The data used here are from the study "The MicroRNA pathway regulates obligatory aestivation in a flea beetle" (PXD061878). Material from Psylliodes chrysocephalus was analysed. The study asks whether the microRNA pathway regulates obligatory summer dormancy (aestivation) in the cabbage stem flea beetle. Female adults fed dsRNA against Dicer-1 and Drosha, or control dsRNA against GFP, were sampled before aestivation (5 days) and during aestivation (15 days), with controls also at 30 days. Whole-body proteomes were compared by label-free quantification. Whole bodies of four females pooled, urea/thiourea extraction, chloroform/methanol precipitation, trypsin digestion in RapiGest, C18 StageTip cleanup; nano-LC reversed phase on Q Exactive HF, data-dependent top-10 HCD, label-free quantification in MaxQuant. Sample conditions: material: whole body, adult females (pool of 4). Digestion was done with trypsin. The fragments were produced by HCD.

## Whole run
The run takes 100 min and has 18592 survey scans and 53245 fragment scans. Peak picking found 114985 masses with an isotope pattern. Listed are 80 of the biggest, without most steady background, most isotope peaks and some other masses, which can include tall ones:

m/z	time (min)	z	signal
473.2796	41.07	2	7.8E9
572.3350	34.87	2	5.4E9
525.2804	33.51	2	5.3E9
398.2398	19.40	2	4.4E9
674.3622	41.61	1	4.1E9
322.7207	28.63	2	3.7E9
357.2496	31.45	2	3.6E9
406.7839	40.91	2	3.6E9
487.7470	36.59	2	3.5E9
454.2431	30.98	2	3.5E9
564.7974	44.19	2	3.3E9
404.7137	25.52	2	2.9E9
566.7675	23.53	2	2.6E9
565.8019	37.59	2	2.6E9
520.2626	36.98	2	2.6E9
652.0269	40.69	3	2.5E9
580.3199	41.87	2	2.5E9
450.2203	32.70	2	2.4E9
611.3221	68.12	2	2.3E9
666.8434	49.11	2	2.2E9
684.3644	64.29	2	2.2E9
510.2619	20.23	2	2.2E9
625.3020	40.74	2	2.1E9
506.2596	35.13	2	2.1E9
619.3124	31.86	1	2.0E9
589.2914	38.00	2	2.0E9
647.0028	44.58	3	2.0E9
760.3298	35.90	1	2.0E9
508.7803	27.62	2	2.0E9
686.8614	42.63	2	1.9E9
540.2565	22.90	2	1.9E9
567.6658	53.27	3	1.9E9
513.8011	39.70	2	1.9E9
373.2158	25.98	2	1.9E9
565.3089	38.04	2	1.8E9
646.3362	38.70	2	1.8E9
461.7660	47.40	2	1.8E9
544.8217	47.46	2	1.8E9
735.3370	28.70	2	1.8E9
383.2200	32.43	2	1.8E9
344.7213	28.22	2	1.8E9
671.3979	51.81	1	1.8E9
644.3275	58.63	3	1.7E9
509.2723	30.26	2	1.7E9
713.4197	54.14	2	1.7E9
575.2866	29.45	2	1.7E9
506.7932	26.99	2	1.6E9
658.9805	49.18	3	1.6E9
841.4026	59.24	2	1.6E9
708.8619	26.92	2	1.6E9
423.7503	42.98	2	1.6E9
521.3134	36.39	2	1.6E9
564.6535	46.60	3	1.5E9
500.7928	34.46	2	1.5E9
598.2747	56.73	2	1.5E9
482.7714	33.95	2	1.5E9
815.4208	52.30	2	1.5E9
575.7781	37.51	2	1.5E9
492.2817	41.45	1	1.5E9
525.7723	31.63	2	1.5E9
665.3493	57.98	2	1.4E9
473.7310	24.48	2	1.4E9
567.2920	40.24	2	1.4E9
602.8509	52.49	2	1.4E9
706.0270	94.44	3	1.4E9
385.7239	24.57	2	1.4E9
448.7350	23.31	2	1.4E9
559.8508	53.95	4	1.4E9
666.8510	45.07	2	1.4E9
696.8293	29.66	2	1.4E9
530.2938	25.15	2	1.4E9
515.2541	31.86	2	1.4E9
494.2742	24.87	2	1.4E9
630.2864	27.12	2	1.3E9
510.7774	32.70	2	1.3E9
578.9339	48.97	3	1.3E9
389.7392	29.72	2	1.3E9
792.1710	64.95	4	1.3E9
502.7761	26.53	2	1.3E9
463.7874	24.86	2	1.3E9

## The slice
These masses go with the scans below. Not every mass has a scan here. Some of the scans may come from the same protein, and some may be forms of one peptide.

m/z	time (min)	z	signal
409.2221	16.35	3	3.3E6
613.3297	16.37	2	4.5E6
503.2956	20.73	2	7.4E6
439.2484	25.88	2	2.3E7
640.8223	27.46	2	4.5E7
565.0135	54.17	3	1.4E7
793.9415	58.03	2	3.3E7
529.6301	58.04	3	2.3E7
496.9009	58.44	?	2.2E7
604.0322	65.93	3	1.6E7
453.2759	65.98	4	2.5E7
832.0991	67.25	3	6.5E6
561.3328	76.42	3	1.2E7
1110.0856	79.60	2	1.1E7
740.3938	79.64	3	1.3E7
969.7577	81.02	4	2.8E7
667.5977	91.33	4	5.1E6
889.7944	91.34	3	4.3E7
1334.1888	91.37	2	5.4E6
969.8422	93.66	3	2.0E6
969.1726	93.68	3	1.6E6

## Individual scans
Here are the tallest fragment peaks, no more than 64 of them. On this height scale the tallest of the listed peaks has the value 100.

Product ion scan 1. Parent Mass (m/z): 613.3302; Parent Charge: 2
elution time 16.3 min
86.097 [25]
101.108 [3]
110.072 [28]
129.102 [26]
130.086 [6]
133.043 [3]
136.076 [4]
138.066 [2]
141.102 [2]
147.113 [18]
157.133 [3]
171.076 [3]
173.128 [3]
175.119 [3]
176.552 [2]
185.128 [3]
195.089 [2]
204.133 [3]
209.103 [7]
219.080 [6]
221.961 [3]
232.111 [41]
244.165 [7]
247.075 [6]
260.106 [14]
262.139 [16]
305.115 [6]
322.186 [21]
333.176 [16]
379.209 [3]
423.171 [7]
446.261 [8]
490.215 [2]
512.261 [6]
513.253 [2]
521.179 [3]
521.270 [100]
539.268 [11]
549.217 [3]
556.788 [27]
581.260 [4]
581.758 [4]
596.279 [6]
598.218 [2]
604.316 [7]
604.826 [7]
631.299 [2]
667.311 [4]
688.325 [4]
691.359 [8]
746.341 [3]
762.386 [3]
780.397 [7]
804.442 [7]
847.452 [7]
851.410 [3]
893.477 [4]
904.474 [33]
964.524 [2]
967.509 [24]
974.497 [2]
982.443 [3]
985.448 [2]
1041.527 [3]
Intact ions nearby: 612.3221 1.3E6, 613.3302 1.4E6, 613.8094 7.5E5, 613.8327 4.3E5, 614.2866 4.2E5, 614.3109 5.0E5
What each peak is: 147.113 [y1 +K]; 262.139 [y2 +D]; 333.176 [y3 +A]; 446.261 [y4 +I]; 847.452 [y8]; 904.474 [y9 +G]; 1041.527 [y10 +H]; 521.270 [y10(2+)]; 556.788 [y11(2+) +A]; 185.128 [b2 +IA]; 322.186 [b3 +H]; 379.209 [b4 +G]; 667.311 [b7 +SNS]; 780.397 [b8 +I]; 893.477 [b9 +I]; 964.524 [b10 +A]; 129.102 [y1-H2O]; 130.086 [y1-NH3]; 512.261 [y10-H2O(2+)]; 762.386 [b8-H2O]; 157.133 [a2]; 604.316 [prec-H2O(2+)]; 195.089 [HG internal]; 209.103 [AH internal]; 86.097 [L/I immonium]; 101.108 [K immonium]; 110.072 [H immonium]
Leading candidate: IAHGSNSIIADK (confidence 0.99)

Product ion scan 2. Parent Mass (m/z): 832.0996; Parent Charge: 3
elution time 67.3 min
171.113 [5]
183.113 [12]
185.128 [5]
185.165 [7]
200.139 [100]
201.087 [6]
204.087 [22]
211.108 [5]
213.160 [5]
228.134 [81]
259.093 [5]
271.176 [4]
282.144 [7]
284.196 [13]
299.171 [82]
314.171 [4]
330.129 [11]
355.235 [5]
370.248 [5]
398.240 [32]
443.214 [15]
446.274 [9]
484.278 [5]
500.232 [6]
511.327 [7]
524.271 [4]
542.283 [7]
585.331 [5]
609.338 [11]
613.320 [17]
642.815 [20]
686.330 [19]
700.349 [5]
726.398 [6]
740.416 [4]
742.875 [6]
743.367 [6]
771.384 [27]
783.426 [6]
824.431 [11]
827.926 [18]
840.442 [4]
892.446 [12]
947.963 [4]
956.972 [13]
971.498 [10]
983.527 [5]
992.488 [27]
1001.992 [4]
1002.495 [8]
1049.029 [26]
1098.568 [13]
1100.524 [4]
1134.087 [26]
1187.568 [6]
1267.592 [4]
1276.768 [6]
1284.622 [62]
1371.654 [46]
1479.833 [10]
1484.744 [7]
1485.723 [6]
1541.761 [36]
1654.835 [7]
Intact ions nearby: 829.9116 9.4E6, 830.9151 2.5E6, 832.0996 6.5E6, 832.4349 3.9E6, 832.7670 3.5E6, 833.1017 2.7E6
What each peak is: 446.274 [y4]; 609.338 [y5 +Y]; 824.431 [y7 +SQ]; 971.498 [y8 +F]; 1187.568 [y10 +SE]; 1284.622 [y11 +P]; 642.815 [y11(2+)]; 1371.654 [y12 +S]; 686.330 [y12(2+)]; 1484.744 [y13 +L]; 742.875 [y13(2+)]; 1541.761 [y14 +G]; 771.384 [y14(2+)]; 1654.835 [y15 +I]; 827.926 [y15(2+)]; 892.446 [y16(2+) +E]; 956.972 [y17(2+) +E]; 992.488 [y18(2+) +A]; 1049.029 [y19(2+) +L]; 1098.568 [y20(2+) +V]; 1134.087 [y21(2+) +A]; 228.134 [b2 +NI]; 299.171 [b3 +A]; 398.240 [b4 +V]; 511.327 [b5 +L]; 840.442 [b8 +AEE]; 1267.592 [y11-NH3]; 947.963 [y17-H2O(2+)]; 211.108 [b2-NH3]; 282.144 [b3-NH3]; 200.139 [a2]; 271.176 [a3]; 370.248 [a4]; 171.113 [AV internal]; 185.128 [IA internal]; 185.165 [VL-CO internal]; 201.087 [AE internal]; 213.160 [VL internal]; 259.093 [EE internal]; 284.196 [IAV internal]; 314.171 [LAE internal]; 330.129 [AEE internal]; 355.235 [AVLA internal]; 443.214 [LAEE internal]
Leading candidate: NIAVLAEEIGLSPSEFSQYGNKK (confidence 0.99)

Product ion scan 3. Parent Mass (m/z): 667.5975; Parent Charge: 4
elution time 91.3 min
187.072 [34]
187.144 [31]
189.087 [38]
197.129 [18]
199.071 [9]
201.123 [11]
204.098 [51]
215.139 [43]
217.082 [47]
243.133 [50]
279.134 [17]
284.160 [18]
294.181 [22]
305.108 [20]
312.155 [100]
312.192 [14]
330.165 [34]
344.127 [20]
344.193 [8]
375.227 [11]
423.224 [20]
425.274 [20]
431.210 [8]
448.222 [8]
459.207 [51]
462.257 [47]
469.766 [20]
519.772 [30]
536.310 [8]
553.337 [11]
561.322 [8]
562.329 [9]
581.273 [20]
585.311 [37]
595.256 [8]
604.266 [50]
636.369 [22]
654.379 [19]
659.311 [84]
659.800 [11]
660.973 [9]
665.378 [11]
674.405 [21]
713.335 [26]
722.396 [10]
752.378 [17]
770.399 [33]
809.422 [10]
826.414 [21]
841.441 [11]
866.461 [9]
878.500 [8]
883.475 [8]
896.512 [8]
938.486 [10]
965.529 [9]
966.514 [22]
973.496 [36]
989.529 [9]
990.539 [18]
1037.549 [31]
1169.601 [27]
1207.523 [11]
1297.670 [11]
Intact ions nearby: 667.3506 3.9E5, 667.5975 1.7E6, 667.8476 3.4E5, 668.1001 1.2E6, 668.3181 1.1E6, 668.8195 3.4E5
What each peak is: 204.098 [y2 +AN]; 448.222 [y4 +PF]; 713.335 [y7 +HAG]; 826.414 [y8 +L]; 973.496 [y9 +F]; 1169.601 [y11 +PV]; 585.311 [y11(2+)]; 217.082 [b2 +DT]; 330.165 [b3 +I]; 459.207 [b4 +E]; 770.399 [b7 +PTL]; 883.475 [b8 +L]; 187.072 [y2-NH3]; 199.071 [b2-H2O]; 312.155 [b3-H2O]; 752.378 [b7-H2O]; 1037.549 [b19-H2O(2+)]; 189.087 [a2]; 431.210 [a4]; 187.144 [TI-CO internal]; 197.129 [PV internal]; 215.139 [TI internal]; 243.133 [IE internal]; 284.160 [SPV internal]; 294.181 [PTL-H2O internal]; 312.192 [PTL internal]; 425.274 [PTLL internal]; 553.337 [PTLLQ internal]; 654.379 [PTLLQT internal]; 665.378 [PVFLHA internal]
Leading candidate: DTIEPTLLQTLEGSPVFLHAGPFAN (confidence 0.90)

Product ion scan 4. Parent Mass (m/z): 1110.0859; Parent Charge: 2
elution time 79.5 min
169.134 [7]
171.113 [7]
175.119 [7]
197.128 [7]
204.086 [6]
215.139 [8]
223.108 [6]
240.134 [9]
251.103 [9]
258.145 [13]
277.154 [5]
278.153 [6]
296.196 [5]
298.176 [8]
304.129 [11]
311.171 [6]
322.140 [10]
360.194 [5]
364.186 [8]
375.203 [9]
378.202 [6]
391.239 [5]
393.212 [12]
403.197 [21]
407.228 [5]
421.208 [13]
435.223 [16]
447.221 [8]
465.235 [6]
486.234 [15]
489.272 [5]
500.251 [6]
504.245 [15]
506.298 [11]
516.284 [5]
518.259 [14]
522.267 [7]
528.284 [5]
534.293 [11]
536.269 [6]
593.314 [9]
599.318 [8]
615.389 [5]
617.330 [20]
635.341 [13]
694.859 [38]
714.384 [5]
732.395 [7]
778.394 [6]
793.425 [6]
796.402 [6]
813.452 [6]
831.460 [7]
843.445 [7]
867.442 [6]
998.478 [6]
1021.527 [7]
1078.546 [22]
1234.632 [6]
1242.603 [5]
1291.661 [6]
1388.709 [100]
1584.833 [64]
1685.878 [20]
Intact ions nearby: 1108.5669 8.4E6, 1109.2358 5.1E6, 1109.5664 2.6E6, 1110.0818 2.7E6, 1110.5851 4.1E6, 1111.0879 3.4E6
What each peak is: 278.153 [y2 +MK]; 391.239 [y3 +L]; 593.314 [y5 +AM]; 793.425 [y7 +TV]; 1021.527 [y9 +PM]; 1078.546 [y10 +G]; 1234.632 [y12 +GV]; 1291.661 [y13 +G]; 1388.709 [y14 +P]; 694.859 [y14(2+)]; 1584.833 [y16 +PV]; 1685.878 [y17 +T]; 843.445 [y17(2+)]; 171.113 [b2 +VA]; 258.145 [b3 +S]; 421.208 [b4 +Y]; 534.293 [b5 +I]; 635.341 [b6 +T]; 732.395 [b7 +P]; 831.460 [b8 +V]; 240.134 [b3-H2O]; 403.197 [b4-H2O]; 516.284 [b5-H2O]; 617.330 [b6-H2O]; 714.384 [b7-H2O]; 813.452 [b8-H2O]; 393.212 [a4]; 506.298 [a5]; 169.134 [PV-CO internal]; 197.128 [PV internal]; 215.139 [IT internal]; 223.108 [SY-CO internal]; 251.103 [SY internal]; 277.154 [YI internal]; 298.176 [TPV internal]; 304.129 [ASY-H2O internal]; 311.171 [VPGG internal]; 322.140 [ASY internal]; 360.194 [YIT-H2O internal]; 364.186 [SYI internal]; 378.202 [YIT internal]; 435.223 [ASYI internal]; 465.235 [SYIT internal]; 500.251 [PMTVA internal]
Leading candidate: VASYITPVPGGVGPMTVAMLMK (confidence 0.99)

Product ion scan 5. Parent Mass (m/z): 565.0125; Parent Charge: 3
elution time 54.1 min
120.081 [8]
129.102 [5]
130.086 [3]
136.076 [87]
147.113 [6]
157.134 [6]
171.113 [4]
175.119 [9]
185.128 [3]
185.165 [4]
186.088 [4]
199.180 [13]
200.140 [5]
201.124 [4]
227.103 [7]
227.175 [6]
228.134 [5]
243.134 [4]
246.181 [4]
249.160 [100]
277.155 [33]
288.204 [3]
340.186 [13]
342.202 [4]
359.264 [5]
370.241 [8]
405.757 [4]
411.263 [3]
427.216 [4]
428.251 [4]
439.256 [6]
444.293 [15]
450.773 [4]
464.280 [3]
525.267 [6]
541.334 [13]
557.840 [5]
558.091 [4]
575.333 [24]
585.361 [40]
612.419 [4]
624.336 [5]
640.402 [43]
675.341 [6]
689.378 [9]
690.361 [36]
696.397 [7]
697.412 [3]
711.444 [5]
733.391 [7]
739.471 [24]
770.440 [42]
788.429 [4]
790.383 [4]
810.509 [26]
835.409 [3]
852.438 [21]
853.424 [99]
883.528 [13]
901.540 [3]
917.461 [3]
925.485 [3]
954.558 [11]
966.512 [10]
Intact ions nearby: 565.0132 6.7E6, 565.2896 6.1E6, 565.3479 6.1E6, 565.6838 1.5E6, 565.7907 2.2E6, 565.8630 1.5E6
What each peak is: 147.113 [y1 +K]; 246.181 [y2 +V]; 359.264 [y3 +L]; 585.361 [y5 +PE]; 770.440 [y7 +GQ]; 883.528 [y8 +I]; 954.558 [y9 +A]; 200.140 [b2 +KA]; 428.251 [b4 +DI]; 541.334 [b5 +L]; 640.402 [b6 +V]; 739.471 [b7 +V]; 370.241 [b7(2+)]; 810.509 [b8 +A]; 405.757 [b8(2+)]; 129.102 [y1-H2O]; 130.086 [y1-NH3]; 696.397 [y6-NH3]; 340.186 [PEL internal]; 342.202 [DIL internal]; 439.256 [PELV internal]
Leading candidate: KADILVVAIGQPELVK (confidence 0.99)

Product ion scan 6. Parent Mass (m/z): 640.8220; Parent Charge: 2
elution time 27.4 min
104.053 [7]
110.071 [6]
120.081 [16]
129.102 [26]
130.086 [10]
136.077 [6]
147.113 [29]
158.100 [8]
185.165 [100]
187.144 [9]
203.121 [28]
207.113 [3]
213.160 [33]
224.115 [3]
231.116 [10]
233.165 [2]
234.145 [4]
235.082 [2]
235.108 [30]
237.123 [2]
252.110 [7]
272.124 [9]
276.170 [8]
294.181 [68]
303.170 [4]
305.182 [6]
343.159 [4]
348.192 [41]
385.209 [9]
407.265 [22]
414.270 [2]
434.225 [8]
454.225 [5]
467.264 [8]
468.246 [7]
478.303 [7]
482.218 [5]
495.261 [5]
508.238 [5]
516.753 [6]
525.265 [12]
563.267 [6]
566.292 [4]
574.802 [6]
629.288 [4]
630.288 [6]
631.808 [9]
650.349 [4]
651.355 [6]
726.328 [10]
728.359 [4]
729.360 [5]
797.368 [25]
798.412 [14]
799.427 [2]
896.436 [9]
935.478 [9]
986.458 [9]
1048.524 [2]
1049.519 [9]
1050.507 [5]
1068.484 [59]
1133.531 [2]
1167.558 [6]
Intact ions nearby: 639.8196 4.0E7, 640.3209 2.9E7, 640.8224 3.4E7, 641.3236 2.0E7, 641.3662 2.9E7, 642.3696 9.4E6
What each peak is: 147.113 [y1 +K]; 234.145 [y2 +S]; 305.182 [y3 +A]; 434.225 [y4 +E]; 563.267 [y5 +E]; 726.328 [y6 +Y]; 797.368 [y7 +A]; 896.436 [y8 +V]; 1068.484 [y10 +GD]; 1167.558 [y11 +V]; 213.160 [b2 +LV]; 385.209 [b4 +GD]; 129.102 [y1-H2O]; 130.086 [y1-NH3]; 185.165 [a2]; 207.113 [AY-CO internal]; 235.108 [AY internal]; 272.124 [VGD internal]; 343.159 [GDVA internal]; 136.077 [Y immonium]
Leading candidate: LVGDVAYEEASK (confidence 0.99)

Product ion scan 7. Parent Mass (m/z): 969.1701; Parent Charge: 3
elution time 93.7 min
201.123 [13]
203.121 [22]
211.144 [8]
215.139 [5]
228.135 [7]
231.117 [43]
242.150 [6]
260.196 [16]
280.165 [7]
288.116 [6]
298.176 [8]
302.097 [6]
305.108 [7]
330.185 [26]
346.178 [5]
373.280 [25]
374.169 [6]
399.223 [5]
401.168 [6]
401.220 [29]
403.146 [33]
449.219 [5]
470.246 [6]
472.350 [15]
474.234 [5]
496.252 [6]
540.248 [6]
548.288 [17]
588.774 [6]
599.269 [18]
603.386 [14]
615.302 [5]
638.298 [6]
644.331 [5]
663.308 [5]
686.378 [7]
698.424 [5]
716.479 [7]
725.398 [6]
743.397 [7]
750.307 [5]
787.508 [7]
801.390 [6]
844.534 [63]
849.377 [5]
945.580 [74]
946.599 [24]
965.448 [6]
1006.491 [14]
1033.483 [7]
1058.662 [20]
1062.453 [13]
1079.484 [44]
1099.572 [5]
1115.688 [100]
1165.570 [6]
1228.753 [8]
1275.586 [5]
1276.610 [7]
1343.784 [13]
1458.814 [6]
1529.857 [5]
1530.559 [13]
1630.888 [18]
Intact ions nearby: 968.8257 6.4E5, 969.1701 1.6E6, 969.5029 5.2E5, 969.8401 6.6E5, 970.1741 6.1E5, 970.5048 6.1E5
What each peak is: 260.196 [y2 +LK]; 373.280 [y3 +L]; 472.350 [y4 +V]; 603.386 [y5 +M]; 716.479 [y6 +L]; 787.508 [y7 +A]; 844.534 [y8 +G]; 945.580 [y9 +T]; 1058.662 [y10 +I]; 1115.688 [y11 +G]; 1228.753 [y12 +I]; 1343.784 [y13 +D]; 1458.814 [y14 +D]; 1529.857 [y15 +A]; 1630.888 [y16 +T]; 231.117 [b2 +MV]; 330.185 [b3 +V]; 401.220 [b4 +A]; 548.288 [b5 +F]; 663.308 [b6 +D]; 965.448 [b9 +TSN]; 1079.484 [b10 +N]; 1275.586 [b12 +PV]; 1062.453 [b10-NH3]; 203.121 [a2]; 201.123 [VT internal]; 215.139 [IT internal]; 242.150 [GAL internal]; 280.165 [PVT-H2O internal]; 288.116 [TAD internal]; 298.176 [PVT internal]; 302.097 [ADD internal]; 399.223 [DIGI internal]; 401.168 [DDIG internal]; 403.146 [TADD internal]; 599.269 [PVTADD internal]
Leading candidate: MVVAFDTSNNPVTADDIGITGALMVLLK (confidence 0.99)

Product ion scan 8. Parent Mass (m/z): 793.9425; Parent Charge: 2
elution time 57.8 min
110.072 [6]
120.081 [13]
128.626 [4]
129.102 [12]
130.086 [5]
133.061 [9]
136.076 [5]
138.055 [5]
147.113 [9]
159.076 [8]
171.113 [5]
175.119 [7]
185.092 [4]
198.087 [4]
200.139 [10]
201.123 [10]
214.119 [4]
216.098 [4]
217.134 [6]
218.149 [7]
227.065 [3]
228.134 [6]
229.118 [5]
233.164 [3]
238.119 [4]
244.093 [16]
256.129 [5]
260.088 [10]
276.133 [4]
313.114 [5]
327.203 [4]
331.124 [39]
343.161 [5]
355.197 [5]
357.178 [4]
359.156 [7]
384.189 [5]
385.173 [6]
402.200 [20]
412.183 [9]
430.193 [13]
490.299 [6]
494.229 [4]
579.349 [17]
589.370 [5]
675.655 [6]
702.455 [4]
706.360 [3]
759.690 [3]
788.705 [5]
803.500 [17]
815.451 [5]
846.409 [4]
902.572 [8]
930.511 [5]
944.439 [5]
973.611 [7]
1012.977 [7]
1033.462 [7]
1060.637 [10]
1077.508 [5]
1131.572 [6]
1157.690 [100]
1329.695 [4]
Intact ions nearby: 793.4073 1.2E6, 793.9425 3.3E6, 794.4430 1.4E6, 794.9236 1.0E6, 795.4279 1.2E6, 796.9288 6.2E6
What each peak is: 175.119 [y1 +R]; 490.299 [y4 +TTI]; 589.370 [y5 +V]; 702.455 [y6 +L]; 803.500 [y7 +T]; 902.572 [y8 +V]; 973.611 [y9 +A]; 1060.637 [y10 +S]; 1157.690 [y11 +P]; 579.349 [y11(2+)]; 159.076 [b2 +AS]; 216.098 [b3 +G]; 331.124 [b4 +D]; 430.193 [b5 +V]; 198.087 [b3-H2O]; 313.114 [b4-H2O]; 412.183 [b5-H2O]; 402.200 [a5]; 171.113 [AV internal]; 185.092 [PS internal]; 201.123 [VT internal]; 238.119 [PSA-H2O internal]; 256.129 [PSA internal]; 260.088 [SGD internal]; 355.197 [VPSA internal]; 359.156 [SGDV internal]
Leading candidate: ASGDVPSAVTLVTTIR (confidence 0.99)

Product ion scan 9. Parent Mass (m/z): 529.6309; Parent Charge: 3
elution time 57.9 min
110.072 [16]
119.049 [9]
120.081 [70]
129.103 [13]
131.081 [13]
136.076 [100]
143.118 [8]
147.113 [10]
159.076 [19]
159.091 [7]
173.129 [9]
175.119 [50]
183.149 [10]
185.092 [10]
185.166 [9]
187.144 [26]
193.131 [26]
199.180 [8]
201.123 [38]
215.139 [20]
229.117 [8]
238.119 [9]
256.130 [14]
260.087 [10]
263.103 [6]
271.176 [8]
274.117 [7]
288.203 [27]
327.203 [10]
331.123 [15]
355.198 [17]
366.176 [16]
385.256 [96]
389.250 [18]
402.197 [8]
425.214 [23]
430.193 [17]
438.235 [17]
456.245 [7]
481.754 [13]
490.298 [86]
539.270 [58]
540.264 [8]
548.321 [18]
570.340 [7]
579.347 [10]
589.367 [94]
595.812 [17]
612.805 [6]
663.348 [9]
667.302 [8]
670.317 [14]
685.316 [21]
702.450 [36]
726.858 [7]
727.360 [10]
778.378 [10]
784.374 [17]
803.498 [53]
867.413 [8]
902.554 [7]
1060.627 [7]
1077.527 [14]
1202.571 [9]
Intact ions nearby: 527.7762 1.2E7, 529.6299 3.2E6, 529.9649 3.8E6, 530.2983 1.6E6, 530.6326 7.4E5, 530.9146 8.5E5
Same neutral mass as scan 8, in a different charge state and at about the same time. The peaks in common include that scan's b5, y1, y4, y5, y6, y7, y10 and y11(2+).
What each peak is: 175.119 [y1 +R]; 288.203 [y2 +I]; 389.250 [y3 +T]; 490.298 [y4 +T]; 589.367 [y5 +V]; 702.450 [y6 +L]; 803.498 [y7 +T]; 1060.627 [y10 +SAV]; 579.347 [y11(2+) +P]; 159.076 [b2 +AS]; 331.123 [b4 +GD]; 430.193 [b5 +V]; 685.316 [b8 +PSA]; 271.176 [y2-NH3]; 570.340 [y11-H2O(2+)]; 667.302 [b8-H2O]; 867.413 [b10-H2O]; 131.081 [a2]; 402.197 [a5]; 238.119 [PSA-H2O internal]; 256.130 [PSA internal]; 260.087 [SGD internal]; 355.198 [VPSA internal]; 456.245 [PSAVT internal]
Leading candidate: ASGDVPSAVTLVTTIR (confidence 0.99)

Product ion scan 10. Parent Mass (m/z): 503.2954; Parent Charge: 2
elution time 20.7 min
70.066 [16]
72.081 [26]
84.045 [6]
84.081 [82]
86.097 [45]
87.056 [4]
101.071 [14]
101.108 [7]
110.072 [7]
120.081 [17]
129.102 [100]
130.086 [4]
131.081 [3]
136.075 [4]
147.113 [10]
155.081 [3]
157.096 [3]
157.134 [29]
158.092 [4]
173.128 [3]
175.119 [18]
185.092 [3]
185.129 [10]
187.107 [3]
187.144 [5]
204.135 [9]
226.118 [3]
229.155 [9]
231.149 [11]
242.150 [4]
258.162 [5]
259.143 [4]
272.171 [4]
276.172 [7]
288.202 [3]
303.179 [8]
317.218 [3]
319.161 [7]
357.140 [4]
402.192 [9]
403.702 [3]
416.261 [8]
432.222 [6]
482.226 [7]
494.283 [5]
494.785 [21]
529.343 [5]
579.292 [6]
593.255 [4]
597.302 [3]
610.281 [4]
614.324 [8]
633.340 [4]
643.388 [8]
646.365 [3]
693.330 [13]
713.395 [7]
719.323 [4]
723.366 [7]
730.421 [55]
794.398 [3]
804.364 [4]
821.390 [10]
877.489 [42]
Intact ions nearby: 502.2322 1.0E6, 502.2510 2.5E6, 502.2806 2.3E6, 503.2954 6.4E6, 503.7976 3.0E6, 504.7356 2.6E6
What each peak is: 175.119 [y1 +R]; 288.202 [y2 +L]; 416.261 [y3 +Q]; 529.343 [y4 +I]; 643.388 [y5 +N]; 730.421 [y6 +S]; 877.489 [y7 +F]; 276.172 [b2 +KF]; 158.092 [y1-NH3]; 713.395 [y6-NH3]; 258.162 [b2-H2O]; 259.143 [b2-NH3]; 101.108 [a1]; 494.785 [prec-NH3(2+)]; 84.045 [Q-NH3 immonium]; 84.081 [K-NH3 immonium]; 86.097 [L/I immonium]; 87.056 [N immonium]; 101.071 [Q immonium]; 120.081 [F immonium]
Leading candidate: KFSNIQLR (confidence 0.99)
Probable co-eluting peptide: ALQNFEGAR (2+, m/z 503.26): 185.129 [b2]; 303.179 [y3]; 432.222 [y4]; 579.292 [y5]; 693.330 [y6]; 821.390 [y7]

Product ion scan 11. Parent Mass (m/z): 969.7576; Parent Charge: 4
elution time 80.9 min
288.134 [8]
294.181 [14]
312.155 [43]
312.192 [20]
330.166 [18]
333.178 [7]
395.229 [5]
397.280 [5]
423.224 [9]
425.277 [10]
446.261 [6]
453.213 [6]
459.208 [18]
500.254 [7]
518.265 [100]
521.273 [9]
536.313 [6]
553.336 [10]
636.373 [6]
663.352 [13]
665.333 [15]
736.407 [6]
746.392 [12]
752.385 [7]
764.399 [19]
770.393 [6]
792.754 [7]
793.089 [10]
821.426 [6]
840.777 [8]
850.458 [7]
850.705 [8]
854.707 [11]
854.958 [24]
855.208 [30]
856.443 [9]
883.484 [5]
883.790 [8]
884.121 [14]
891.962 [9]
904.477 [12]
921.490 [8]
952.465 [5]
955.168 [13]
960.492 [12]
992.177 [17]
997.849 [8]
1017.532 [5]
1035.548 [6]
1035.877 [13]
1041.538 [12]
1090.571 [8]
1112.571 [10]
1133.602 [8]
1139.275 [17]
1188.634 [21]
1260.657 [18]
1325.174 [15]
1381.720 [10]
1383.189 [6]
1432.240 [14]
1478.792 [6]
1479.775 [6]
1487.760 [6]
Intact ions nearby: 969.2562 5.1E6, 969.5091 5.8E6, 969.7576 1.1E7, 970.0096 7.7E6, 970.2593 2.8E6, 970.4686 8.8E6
What each peak is: 333.178 [y3 +ADK]; 446.261 [y4 +I]; 904.477 [y9]; 1041.538 [y10 +H]; 521.273 [y10(2+)]; 856.443 [y17(2+)]; 891.962 [y18(2+) +A]; 960.492 [y19(2+) +H]; 1090.571 [y21(2+) +FL]; 1188.634 [y23(2+) +PV]; 792.754 [y23(3+)]; 1260.657 [y25(2+) +GS]; 840.777 [y25(3+)]; 883.790 [y26(3+) +E]; 921.490 [y27(3+) +L]; 1432.240 [y28(2+) +T]; 955.168 [y28(3+)]; 997.849 [y29(3+) +Q]; 1035.548 [y30(3+) +L]; 1139.275 [y33(3+) +PTL]; 330.166 [b3 +DTI]; 459.208 [b4 +E]; 770.393 [b7 +PTL]; 883.484 [b8 +L]; 1112.571 [b10 +QT]; 1325.174 [b25(2+)]; 1381.720 [b26(2+) +I]; 1487.760 [y29-NH3(2+)]; 312.155 [b3-H2O]; 752.385 [b7-H2O]; 294.181 [PTL-H2O internal]; 312.192 [PTL internal]; 425.277 [PTLL internal]; 553.336 [PTLLQ internal]; 793.089 [y23(3+) iso1]; 884.121 [y26(3+) iso1]; 1035.877 [y30(3+) iso1]
Leading candidate: DTIEPTLLQTLEGSPVFLHAGPFANIAHGSNSIIADK as its M+2 isotope (confidence 0.98)

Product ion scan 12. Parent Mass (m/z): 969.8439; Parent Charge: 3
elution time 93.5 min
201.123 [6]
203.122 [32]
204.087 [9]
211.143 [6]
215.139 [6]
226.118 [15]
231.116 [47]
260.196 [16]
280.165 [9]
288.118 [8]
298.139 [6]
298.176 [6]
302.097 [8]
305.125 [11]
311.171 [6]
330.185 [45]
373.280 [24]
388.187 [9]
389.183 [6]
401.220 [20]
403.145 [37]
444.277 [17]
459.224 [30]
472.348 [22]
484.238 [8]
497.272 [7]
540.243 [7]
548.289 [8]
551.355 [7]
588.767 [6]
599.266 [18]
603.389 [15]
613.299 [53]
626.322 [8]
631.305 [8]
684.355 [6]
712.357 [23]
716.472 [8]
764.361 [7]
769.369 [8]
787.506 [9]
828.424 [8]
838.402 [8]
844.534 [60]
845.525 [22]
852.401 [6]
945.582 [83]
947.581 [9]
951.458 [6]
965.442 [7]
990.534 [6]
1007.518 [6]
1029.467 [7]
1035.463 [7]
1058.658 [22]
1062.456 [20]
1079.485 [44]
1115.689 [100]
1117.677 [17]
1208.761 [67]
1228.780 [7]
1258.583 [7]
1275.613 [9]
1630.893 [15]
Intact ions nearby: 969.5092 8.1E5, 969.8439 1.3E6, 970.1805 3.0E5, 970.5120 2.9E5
What each peak is: 260.196 [y2 +LK]; 373.280 [y3 +L]; 472.348 [y4 +V]; 603.389 [y5 +M]; 716.472 [y6 +L]; 787.506 [y7 +A]; 844.534 [y8 +G]; 945.582 [y9 +T]; 1058.658 [y10 +I]; 1115.689 [y11 +G]; 1228.780 [y12 +I]; 1630.893 [y16]; 231.116 [b2 +MV]; 330.185 [b3 +V]; 401.220 [b4 +A]; 548.289 [b5 +F]; 764.361 [b7 +DT]; 965.442 [b9 +SN]; 1079.485 [b10 +N]; 1275.613 [b12 +PV]; 1062.456 [b10-NH3]; 1258.583 [b12-NH3]; 203.122 [a2]; 201.123 [VT internal]; 215.139 [IT internal]; 280.165 [PVT-H2O internal]; 288.118 [TAD internal]; 298.176 [PVT internal]; 302.097 [ADD internal]; 311.171 [NPV internal]; 403.145 [TADD internal]; 484.238 [PVTAD internal]; 599.266 [PVTADD internal]
Leading candidate: MVVAFDTSNNPVTADDIGITGALMVLLK as its M+2 isotope (confidence 0.99)

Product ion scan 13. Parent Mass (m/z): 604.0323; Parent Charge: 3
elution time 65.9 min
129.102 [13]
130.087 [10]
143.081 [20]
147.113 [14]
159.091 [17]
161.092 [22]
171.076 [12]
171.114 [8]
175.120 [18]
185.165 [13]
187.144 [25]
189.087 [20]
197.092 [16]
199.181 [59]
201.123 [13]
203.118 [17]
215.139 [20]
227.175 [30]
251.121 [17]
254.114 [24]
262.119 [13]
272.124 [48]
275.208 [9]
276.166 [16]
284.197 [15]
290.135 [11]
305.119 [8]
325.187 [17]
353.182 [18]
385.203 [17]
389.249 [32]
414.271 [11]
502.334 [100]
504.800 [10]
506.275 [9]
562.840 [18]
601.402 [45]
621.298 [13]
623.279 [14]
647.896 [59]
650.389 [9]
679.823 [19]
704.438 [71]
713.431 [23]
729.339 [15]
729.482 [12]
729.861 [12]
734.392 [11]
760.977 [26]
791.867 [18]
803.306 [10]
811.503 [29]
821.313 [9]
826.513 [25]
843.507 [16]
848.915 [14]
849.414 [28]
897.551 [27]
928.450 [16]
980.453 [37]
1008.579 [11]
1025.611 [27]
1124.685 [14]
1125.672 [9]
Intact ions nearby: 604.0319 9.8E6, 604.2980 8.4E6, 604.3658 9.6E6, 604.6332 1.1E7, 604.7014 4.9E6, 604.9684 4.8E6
What each peak is: 147.113 [y1 +K]; 275.208 [y2 +K]; 713.431 [y6]; 826.513 [y7 +L]; 897.551 [y8 +A]; 1025.611 [y9 +Q]; 1124.685 [y10 +V]; 562.840 [y10(2+)]; 647.896 [y12(2+) +GL]; 704.438 [y13(2+) +L]; 760.977 [y14(2+) +L]; 811.503 [y15(2+) +T]; 189.087 [b2 +ST]; 290.135 [b3 +T]; 129.102 [y1-H2O]; 130.087 [y1-NH3]; 1008.579 [y9-NH3]; 504.800 [y9-NH3(2+)]; 171.076 [b2-H2O]; 272.124 [b3-H2O]; 161.092 [a2]; 284.197 [LLG internal]
Leading candidate: STTLLGLVQALSTHLKK (confidence 0.99)
Probable co-eluting peptide: WGTEESMFNQVLITR (3+, m/z 604.30): 175.120 [y1]; 276.166 [y2]; 389.249 [y3]; 502.334 [y4]; 601.402 [y5]; 821.313 [b7]; 843.507 [y7]

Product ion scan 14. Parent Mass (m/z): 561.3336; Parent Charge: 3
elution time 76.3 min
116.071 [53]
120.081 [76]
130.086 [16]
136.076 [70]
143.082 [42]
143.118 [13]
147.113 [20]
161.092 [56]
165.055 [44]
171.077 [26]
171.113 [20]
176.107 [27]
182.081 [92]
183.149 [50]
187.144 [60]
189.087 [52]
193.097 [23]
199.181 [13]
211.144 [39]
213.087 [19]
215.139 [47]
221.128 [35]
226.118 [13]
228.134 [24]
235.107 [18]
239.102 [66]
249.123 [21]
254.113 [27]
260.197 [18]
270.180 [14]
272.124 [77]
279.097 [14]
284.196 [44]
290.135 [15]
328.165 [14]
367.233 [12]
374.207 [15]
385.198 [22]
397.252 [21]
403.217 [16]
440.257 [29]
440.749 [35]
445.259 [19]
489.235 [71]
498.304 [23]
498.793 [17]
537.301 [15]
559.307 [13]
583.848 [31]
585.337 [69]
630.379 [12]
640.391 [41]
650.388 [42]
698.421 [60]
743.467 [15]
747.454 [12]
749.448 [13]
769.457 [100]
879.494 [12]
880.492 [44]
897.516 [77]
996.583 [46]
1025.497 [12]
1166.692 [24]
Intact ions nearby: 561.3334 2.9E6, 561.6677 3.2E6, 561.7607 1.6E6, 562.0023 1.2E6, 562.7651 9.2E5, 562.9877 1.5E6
Against scan 13, the neutral mass is about 128.10 Da lighter. Recurring here: that scan's b2, b3 and y1. Moved by the same mass: scan 13's y6 to 585.337 (y5 here), y7 to 698.421 (y6 here), y8 to 769.457 (y7 here), y9 to 897.516 (y8 here), y10 to 996.583 (y9 here).
What each peak is: 147.113 [y1 +K]; 260.197 [y2 +L]; 397.252 [y3 +H]; 498.304 [y4 +T]; 585.337 [y5 +S]; 698.421 [y6 +L]; 769.457 [y7 +A]; 897.516 [y8 +Q]; 996.583 [y9 +V]; 498.793 [y9(2+)]; 1166.692 [y11 +GL]; 583.848 [y11(2+)]; 640.391 [y12(2+) +L]; 747.454 [y14(2+) +TL]; 189.087 [b2 +ST]; 290.135 [b3 +T]; 403.217 [b4 +L]; 130.086 [y1-NH3]; 880.492 [y8-NH3]; 440.257 [y8-H2O(2+)]; 440.749 [y8-NH3(2+)]; 171.077 [b2-H2O]; 272.124 [b3-H2O]; 161.092 [a2]; 143.118 [LG-CO internal]; 171.113 [LG internal]; 187.144 [TL-CO internal]; 215.139 [TL internal]; 228.134 [VQ internal]; 270.180 [GLV internal]; 284.196 [LLG internal]
Leading candidate: STTLLGLVQALSTHLK (confidence 0.99)

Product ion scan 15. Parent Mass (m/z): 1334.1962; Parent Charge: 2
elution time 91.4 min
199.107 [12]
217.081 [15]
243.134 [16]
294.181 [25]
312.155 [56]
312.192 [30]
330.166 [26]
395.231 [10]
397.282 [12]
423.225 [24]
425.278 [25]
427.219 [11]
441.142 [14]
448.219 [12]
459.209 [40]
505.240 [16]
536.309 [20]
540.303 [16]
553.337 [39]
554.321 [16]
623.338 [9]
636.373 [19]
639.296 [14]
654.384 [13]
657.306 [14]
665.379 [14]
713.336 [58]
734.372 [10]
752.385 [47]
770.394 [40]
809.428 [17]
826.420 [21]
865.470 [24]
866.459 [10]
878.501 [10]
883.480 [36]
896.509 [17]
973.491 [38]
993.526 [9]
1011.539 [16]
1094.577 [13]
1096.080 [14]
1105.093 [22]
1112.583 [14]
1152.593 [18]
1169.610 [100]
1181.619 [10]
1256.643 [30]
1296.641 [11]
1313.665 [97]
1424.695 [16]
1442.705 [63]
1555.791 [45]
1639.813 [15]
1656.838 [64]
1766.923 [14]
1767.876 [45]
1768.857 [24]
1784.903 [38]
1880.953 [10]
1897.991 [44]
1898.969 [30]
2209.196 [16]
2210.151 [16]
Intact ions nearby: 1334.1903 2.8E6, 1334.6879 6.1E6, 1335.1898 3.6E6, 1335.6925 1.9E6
The same neutral mass as scan 3, in a different charge state and at about the same time. Shared peaks include that scan's b4, b7, b8, y4, y7, y8, y9 and y11.
What each peak is: 448.219 [y4]; 505.240 [y5 +G]; 713.336 [y7 +HA]; 826.420 [y8 +L]; 973.491 [y9 +F]; 1169.610 [y11 +PV]; 1256.643 [y12 +S]; 1313.665 [y13 +G]; 1442.705 [y14 +E]; 1555.791 [y15 +L]; 1656.838 [y16 +T]; 1784.903 [y17 +Q]; 1897.991 [y18 +L]; 1105.093 [y21(2+) +PTL]; 217.081 [b2 +DT]; 330.166 [b3 +I]; 459.209 [b4 +E]; 657.306 [b6 +PT]; 770.394 [b7 +L]; 883.480 [b8 +L]; 1011.539 [b9 +Q]; 1112.583 [b10 +T]; 1152.593 [y11-NH3]; 1296.641 [y13-NH3]; 1424.695 [y14-H2O]; 1639.813 [y16-NH3]; 1767.876 [y17-NH3]; 1880.953 [y18-NH3]; 1096.080 [y21-H2O(2+)]; 312.155 [b3-H2O]; 639.296 [b6-H2O]; 752.385 [b7-H2O]; 865.470 [b8-H2O]; 993.526 [b9-H2O]; 1094.577 [b10-H2O]; 199.107 [PT internal]; 243.134 [IE internal]; 294.181 [PTL-H2O internal]; 312.192 [PTL internal]; 425.278 [PTLL internal]; 553.337 [PTLLQ internal]; 654.384 [PTLLQT internal]; 665.379 [PVFLHA internal]
Leading candidate: DTIEPTLLQTLEGSPVFLHAGPFAN (confidence 0.90)

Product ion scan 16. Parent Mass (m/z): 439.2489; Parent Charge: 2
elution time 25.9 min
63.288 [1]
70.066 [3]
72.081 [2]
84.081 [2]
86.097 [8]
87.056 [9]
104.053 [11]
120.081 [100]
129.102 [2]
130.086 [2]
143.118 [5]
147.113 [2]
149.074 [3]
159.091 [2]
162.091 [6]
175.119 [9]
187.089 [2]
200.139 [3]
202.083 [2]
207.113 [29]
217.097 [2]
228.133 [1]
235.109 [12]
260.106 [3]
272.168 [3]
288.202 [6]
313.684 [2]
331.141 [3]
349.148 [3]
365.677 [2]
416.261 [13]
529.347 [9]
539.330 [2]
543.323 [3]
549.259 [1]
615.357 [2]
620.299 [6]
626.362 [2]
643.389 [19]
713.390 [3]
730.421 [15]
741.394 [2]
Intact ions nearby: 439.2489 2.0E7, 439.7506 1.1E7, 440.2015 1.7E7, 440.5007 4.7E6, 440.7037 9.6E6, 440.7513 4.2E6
Compared with scan 10, the neutral mass is about 128.09 Da lighter. Shared peaks include that scan's y1, y2, y3, y4, y5 and y6.
What each peak is: 175.119 [y1 +R]; 288.202 [y2 +L]; 416.261 [y3 +Q]; 529.347 [y4 +I]; 643.389 [y5 +N]; 730.421 [y6 +S]; 235.109 [b2 +FS]; 349.148 [b3 +N]; 626.362 [y5-NH3]; 313.684 [y5-NH3(2+)]; 713.390 [y6-NH3]; 217.097 [b2-H2O]; 331.141 [b3-H2O]; 207.113 [a2]; 200.139 [NI-CO internal]; 202.083 [SN internal]; 228.133 [NI internal]; 86.097 [L/I immonium]; 87.056 [N immonium]; 120.081 [F immonium]
Leading candidate: FSNIQLR (confidence 0.99)

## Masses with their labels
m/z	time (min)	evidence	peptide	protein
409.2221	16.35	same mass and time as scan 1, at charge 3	IAHGSNSIIADK	C-1-tetrahydrofolate synthase, cytoplasmic (A0A9P0GLG2)
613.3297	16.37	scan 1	IAHGSNSIIADK	C-1-tetrahydrofolate synthase, cytoplasmic (A0A9P0GLG2)
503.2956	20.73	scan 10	KFSNIQLR	C-1-tetrahydrofolate synthase, cytoplasmic (A0A9P0GLG2)
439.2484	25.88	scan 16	FSNIQLR	C-1-tetrahydrofolate synthase, cytoplasmic (A0A9P0GLG2)
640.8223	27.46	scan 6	LVGDVAYEEASK	C-1-tetrahydrofolate synthase, cytoplasmic (A0A9P0GLG2)
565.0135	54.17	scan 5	KADILVVAIGQPELVK	C-1-tetrahydrofolate synthase, cytoplasmic (A0A9P0GLG2)
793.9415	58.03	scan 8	ASGDVPSAVTLVTTIR	C-1-tetrahydrofolate synthase, cytoplasmic (A0A9P0GLG2)
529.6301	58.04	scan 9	ASGDVPSAVTLVTTIR	C-1-tetrahydrofolate synthase, cytoplasmic (A0A9P0GLG2)
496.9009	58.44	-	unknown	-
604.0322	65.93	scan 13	STTLLGLVQALSTHLKK	C-1-tetrahydrofolate synthase, cytoplasmic (A0A9P0GLG2)
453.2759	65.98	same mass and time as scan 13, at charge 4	STTLLGLVQALSTHLKK	C-1-tetrahydrofolate synthase, cytoplasmic (A0A9P0GLG2)
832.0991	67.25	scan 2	NIAVLAEEIGLSPSEFSQYGNKK	C-1-tetrahydrofolate synthase, cytoplasmic (A0A9P0GLG2)
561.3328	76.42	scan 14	STTLLGLVQALSTHLK	C-1-tetrahydrofolate synthase, cytoplasmic (A0A9P0GLG2)
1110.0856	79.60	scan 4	VASYITPVPGGVGPMTVAMLMK	C-1-tetrahydrofolate synthase, cytoplasmic (A0A9P0GLG2)
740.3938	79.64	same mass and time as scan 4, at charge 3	VASYITPVPGGVGPMTVAMLMK	C-1-tetrahydrofolate synthase, cytoplasmic (A0A9P0GLG2)
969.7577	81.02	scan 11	DTIEPTLLQTLEGSPVFLHAGPFANIAHGSNSIIADK as its M+2 isotope	C-1-tetrahydrofolate synthase, cytoplasmic (A0A9P0GLG2)
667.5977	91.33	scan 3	DTIEPTLLQTLEGSPVFLHAGPFAN	C-1-tetrahydrofolate synthase, cytoplasmic (A0A9P0GLG2)
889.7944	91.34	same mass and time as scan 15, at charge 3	DTIEPTLLQTLEGSPVFLHAGPFAN	C-1-tetrahydrofolate synthase, cytoplasmic (A0A9P0GLG2)
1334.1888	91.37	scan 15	DTIEPTLLQTLEGSPVFLHAGPFAN	C-1-tetrahydrofolate synthase, cytoplasmic (A0A9P0GLG2)
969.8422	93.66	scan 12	MVVAFDTSNNPVTADDIGITGALMVLLK as its M+2 isotope	C-1-tetrahydrofolate synthase, cytoplasmic (A0A9P0GLG2)
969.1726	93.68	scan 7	MVVAFDTSNNPVTADDIGITGALMVLLK	C-1-tetrahydrofolate synthase, cytoplasmic (A0A9P0GLG2)

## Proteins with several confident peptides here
- Scans 1, 2, 3, 4, 5, 6, 7, 8, 9, 10, 11, 12, 13, 14, 15 and 16: 13 peptides of C-1-tetrahydrofolate synthase, cytoplasmic (PSYICH_LOCUS15104, A0A9P0GLG2). These scans cover residues 238-253, 282-315, 360-382, 417-433, 518-525, 619-683 and 717-732 of its 965 residues.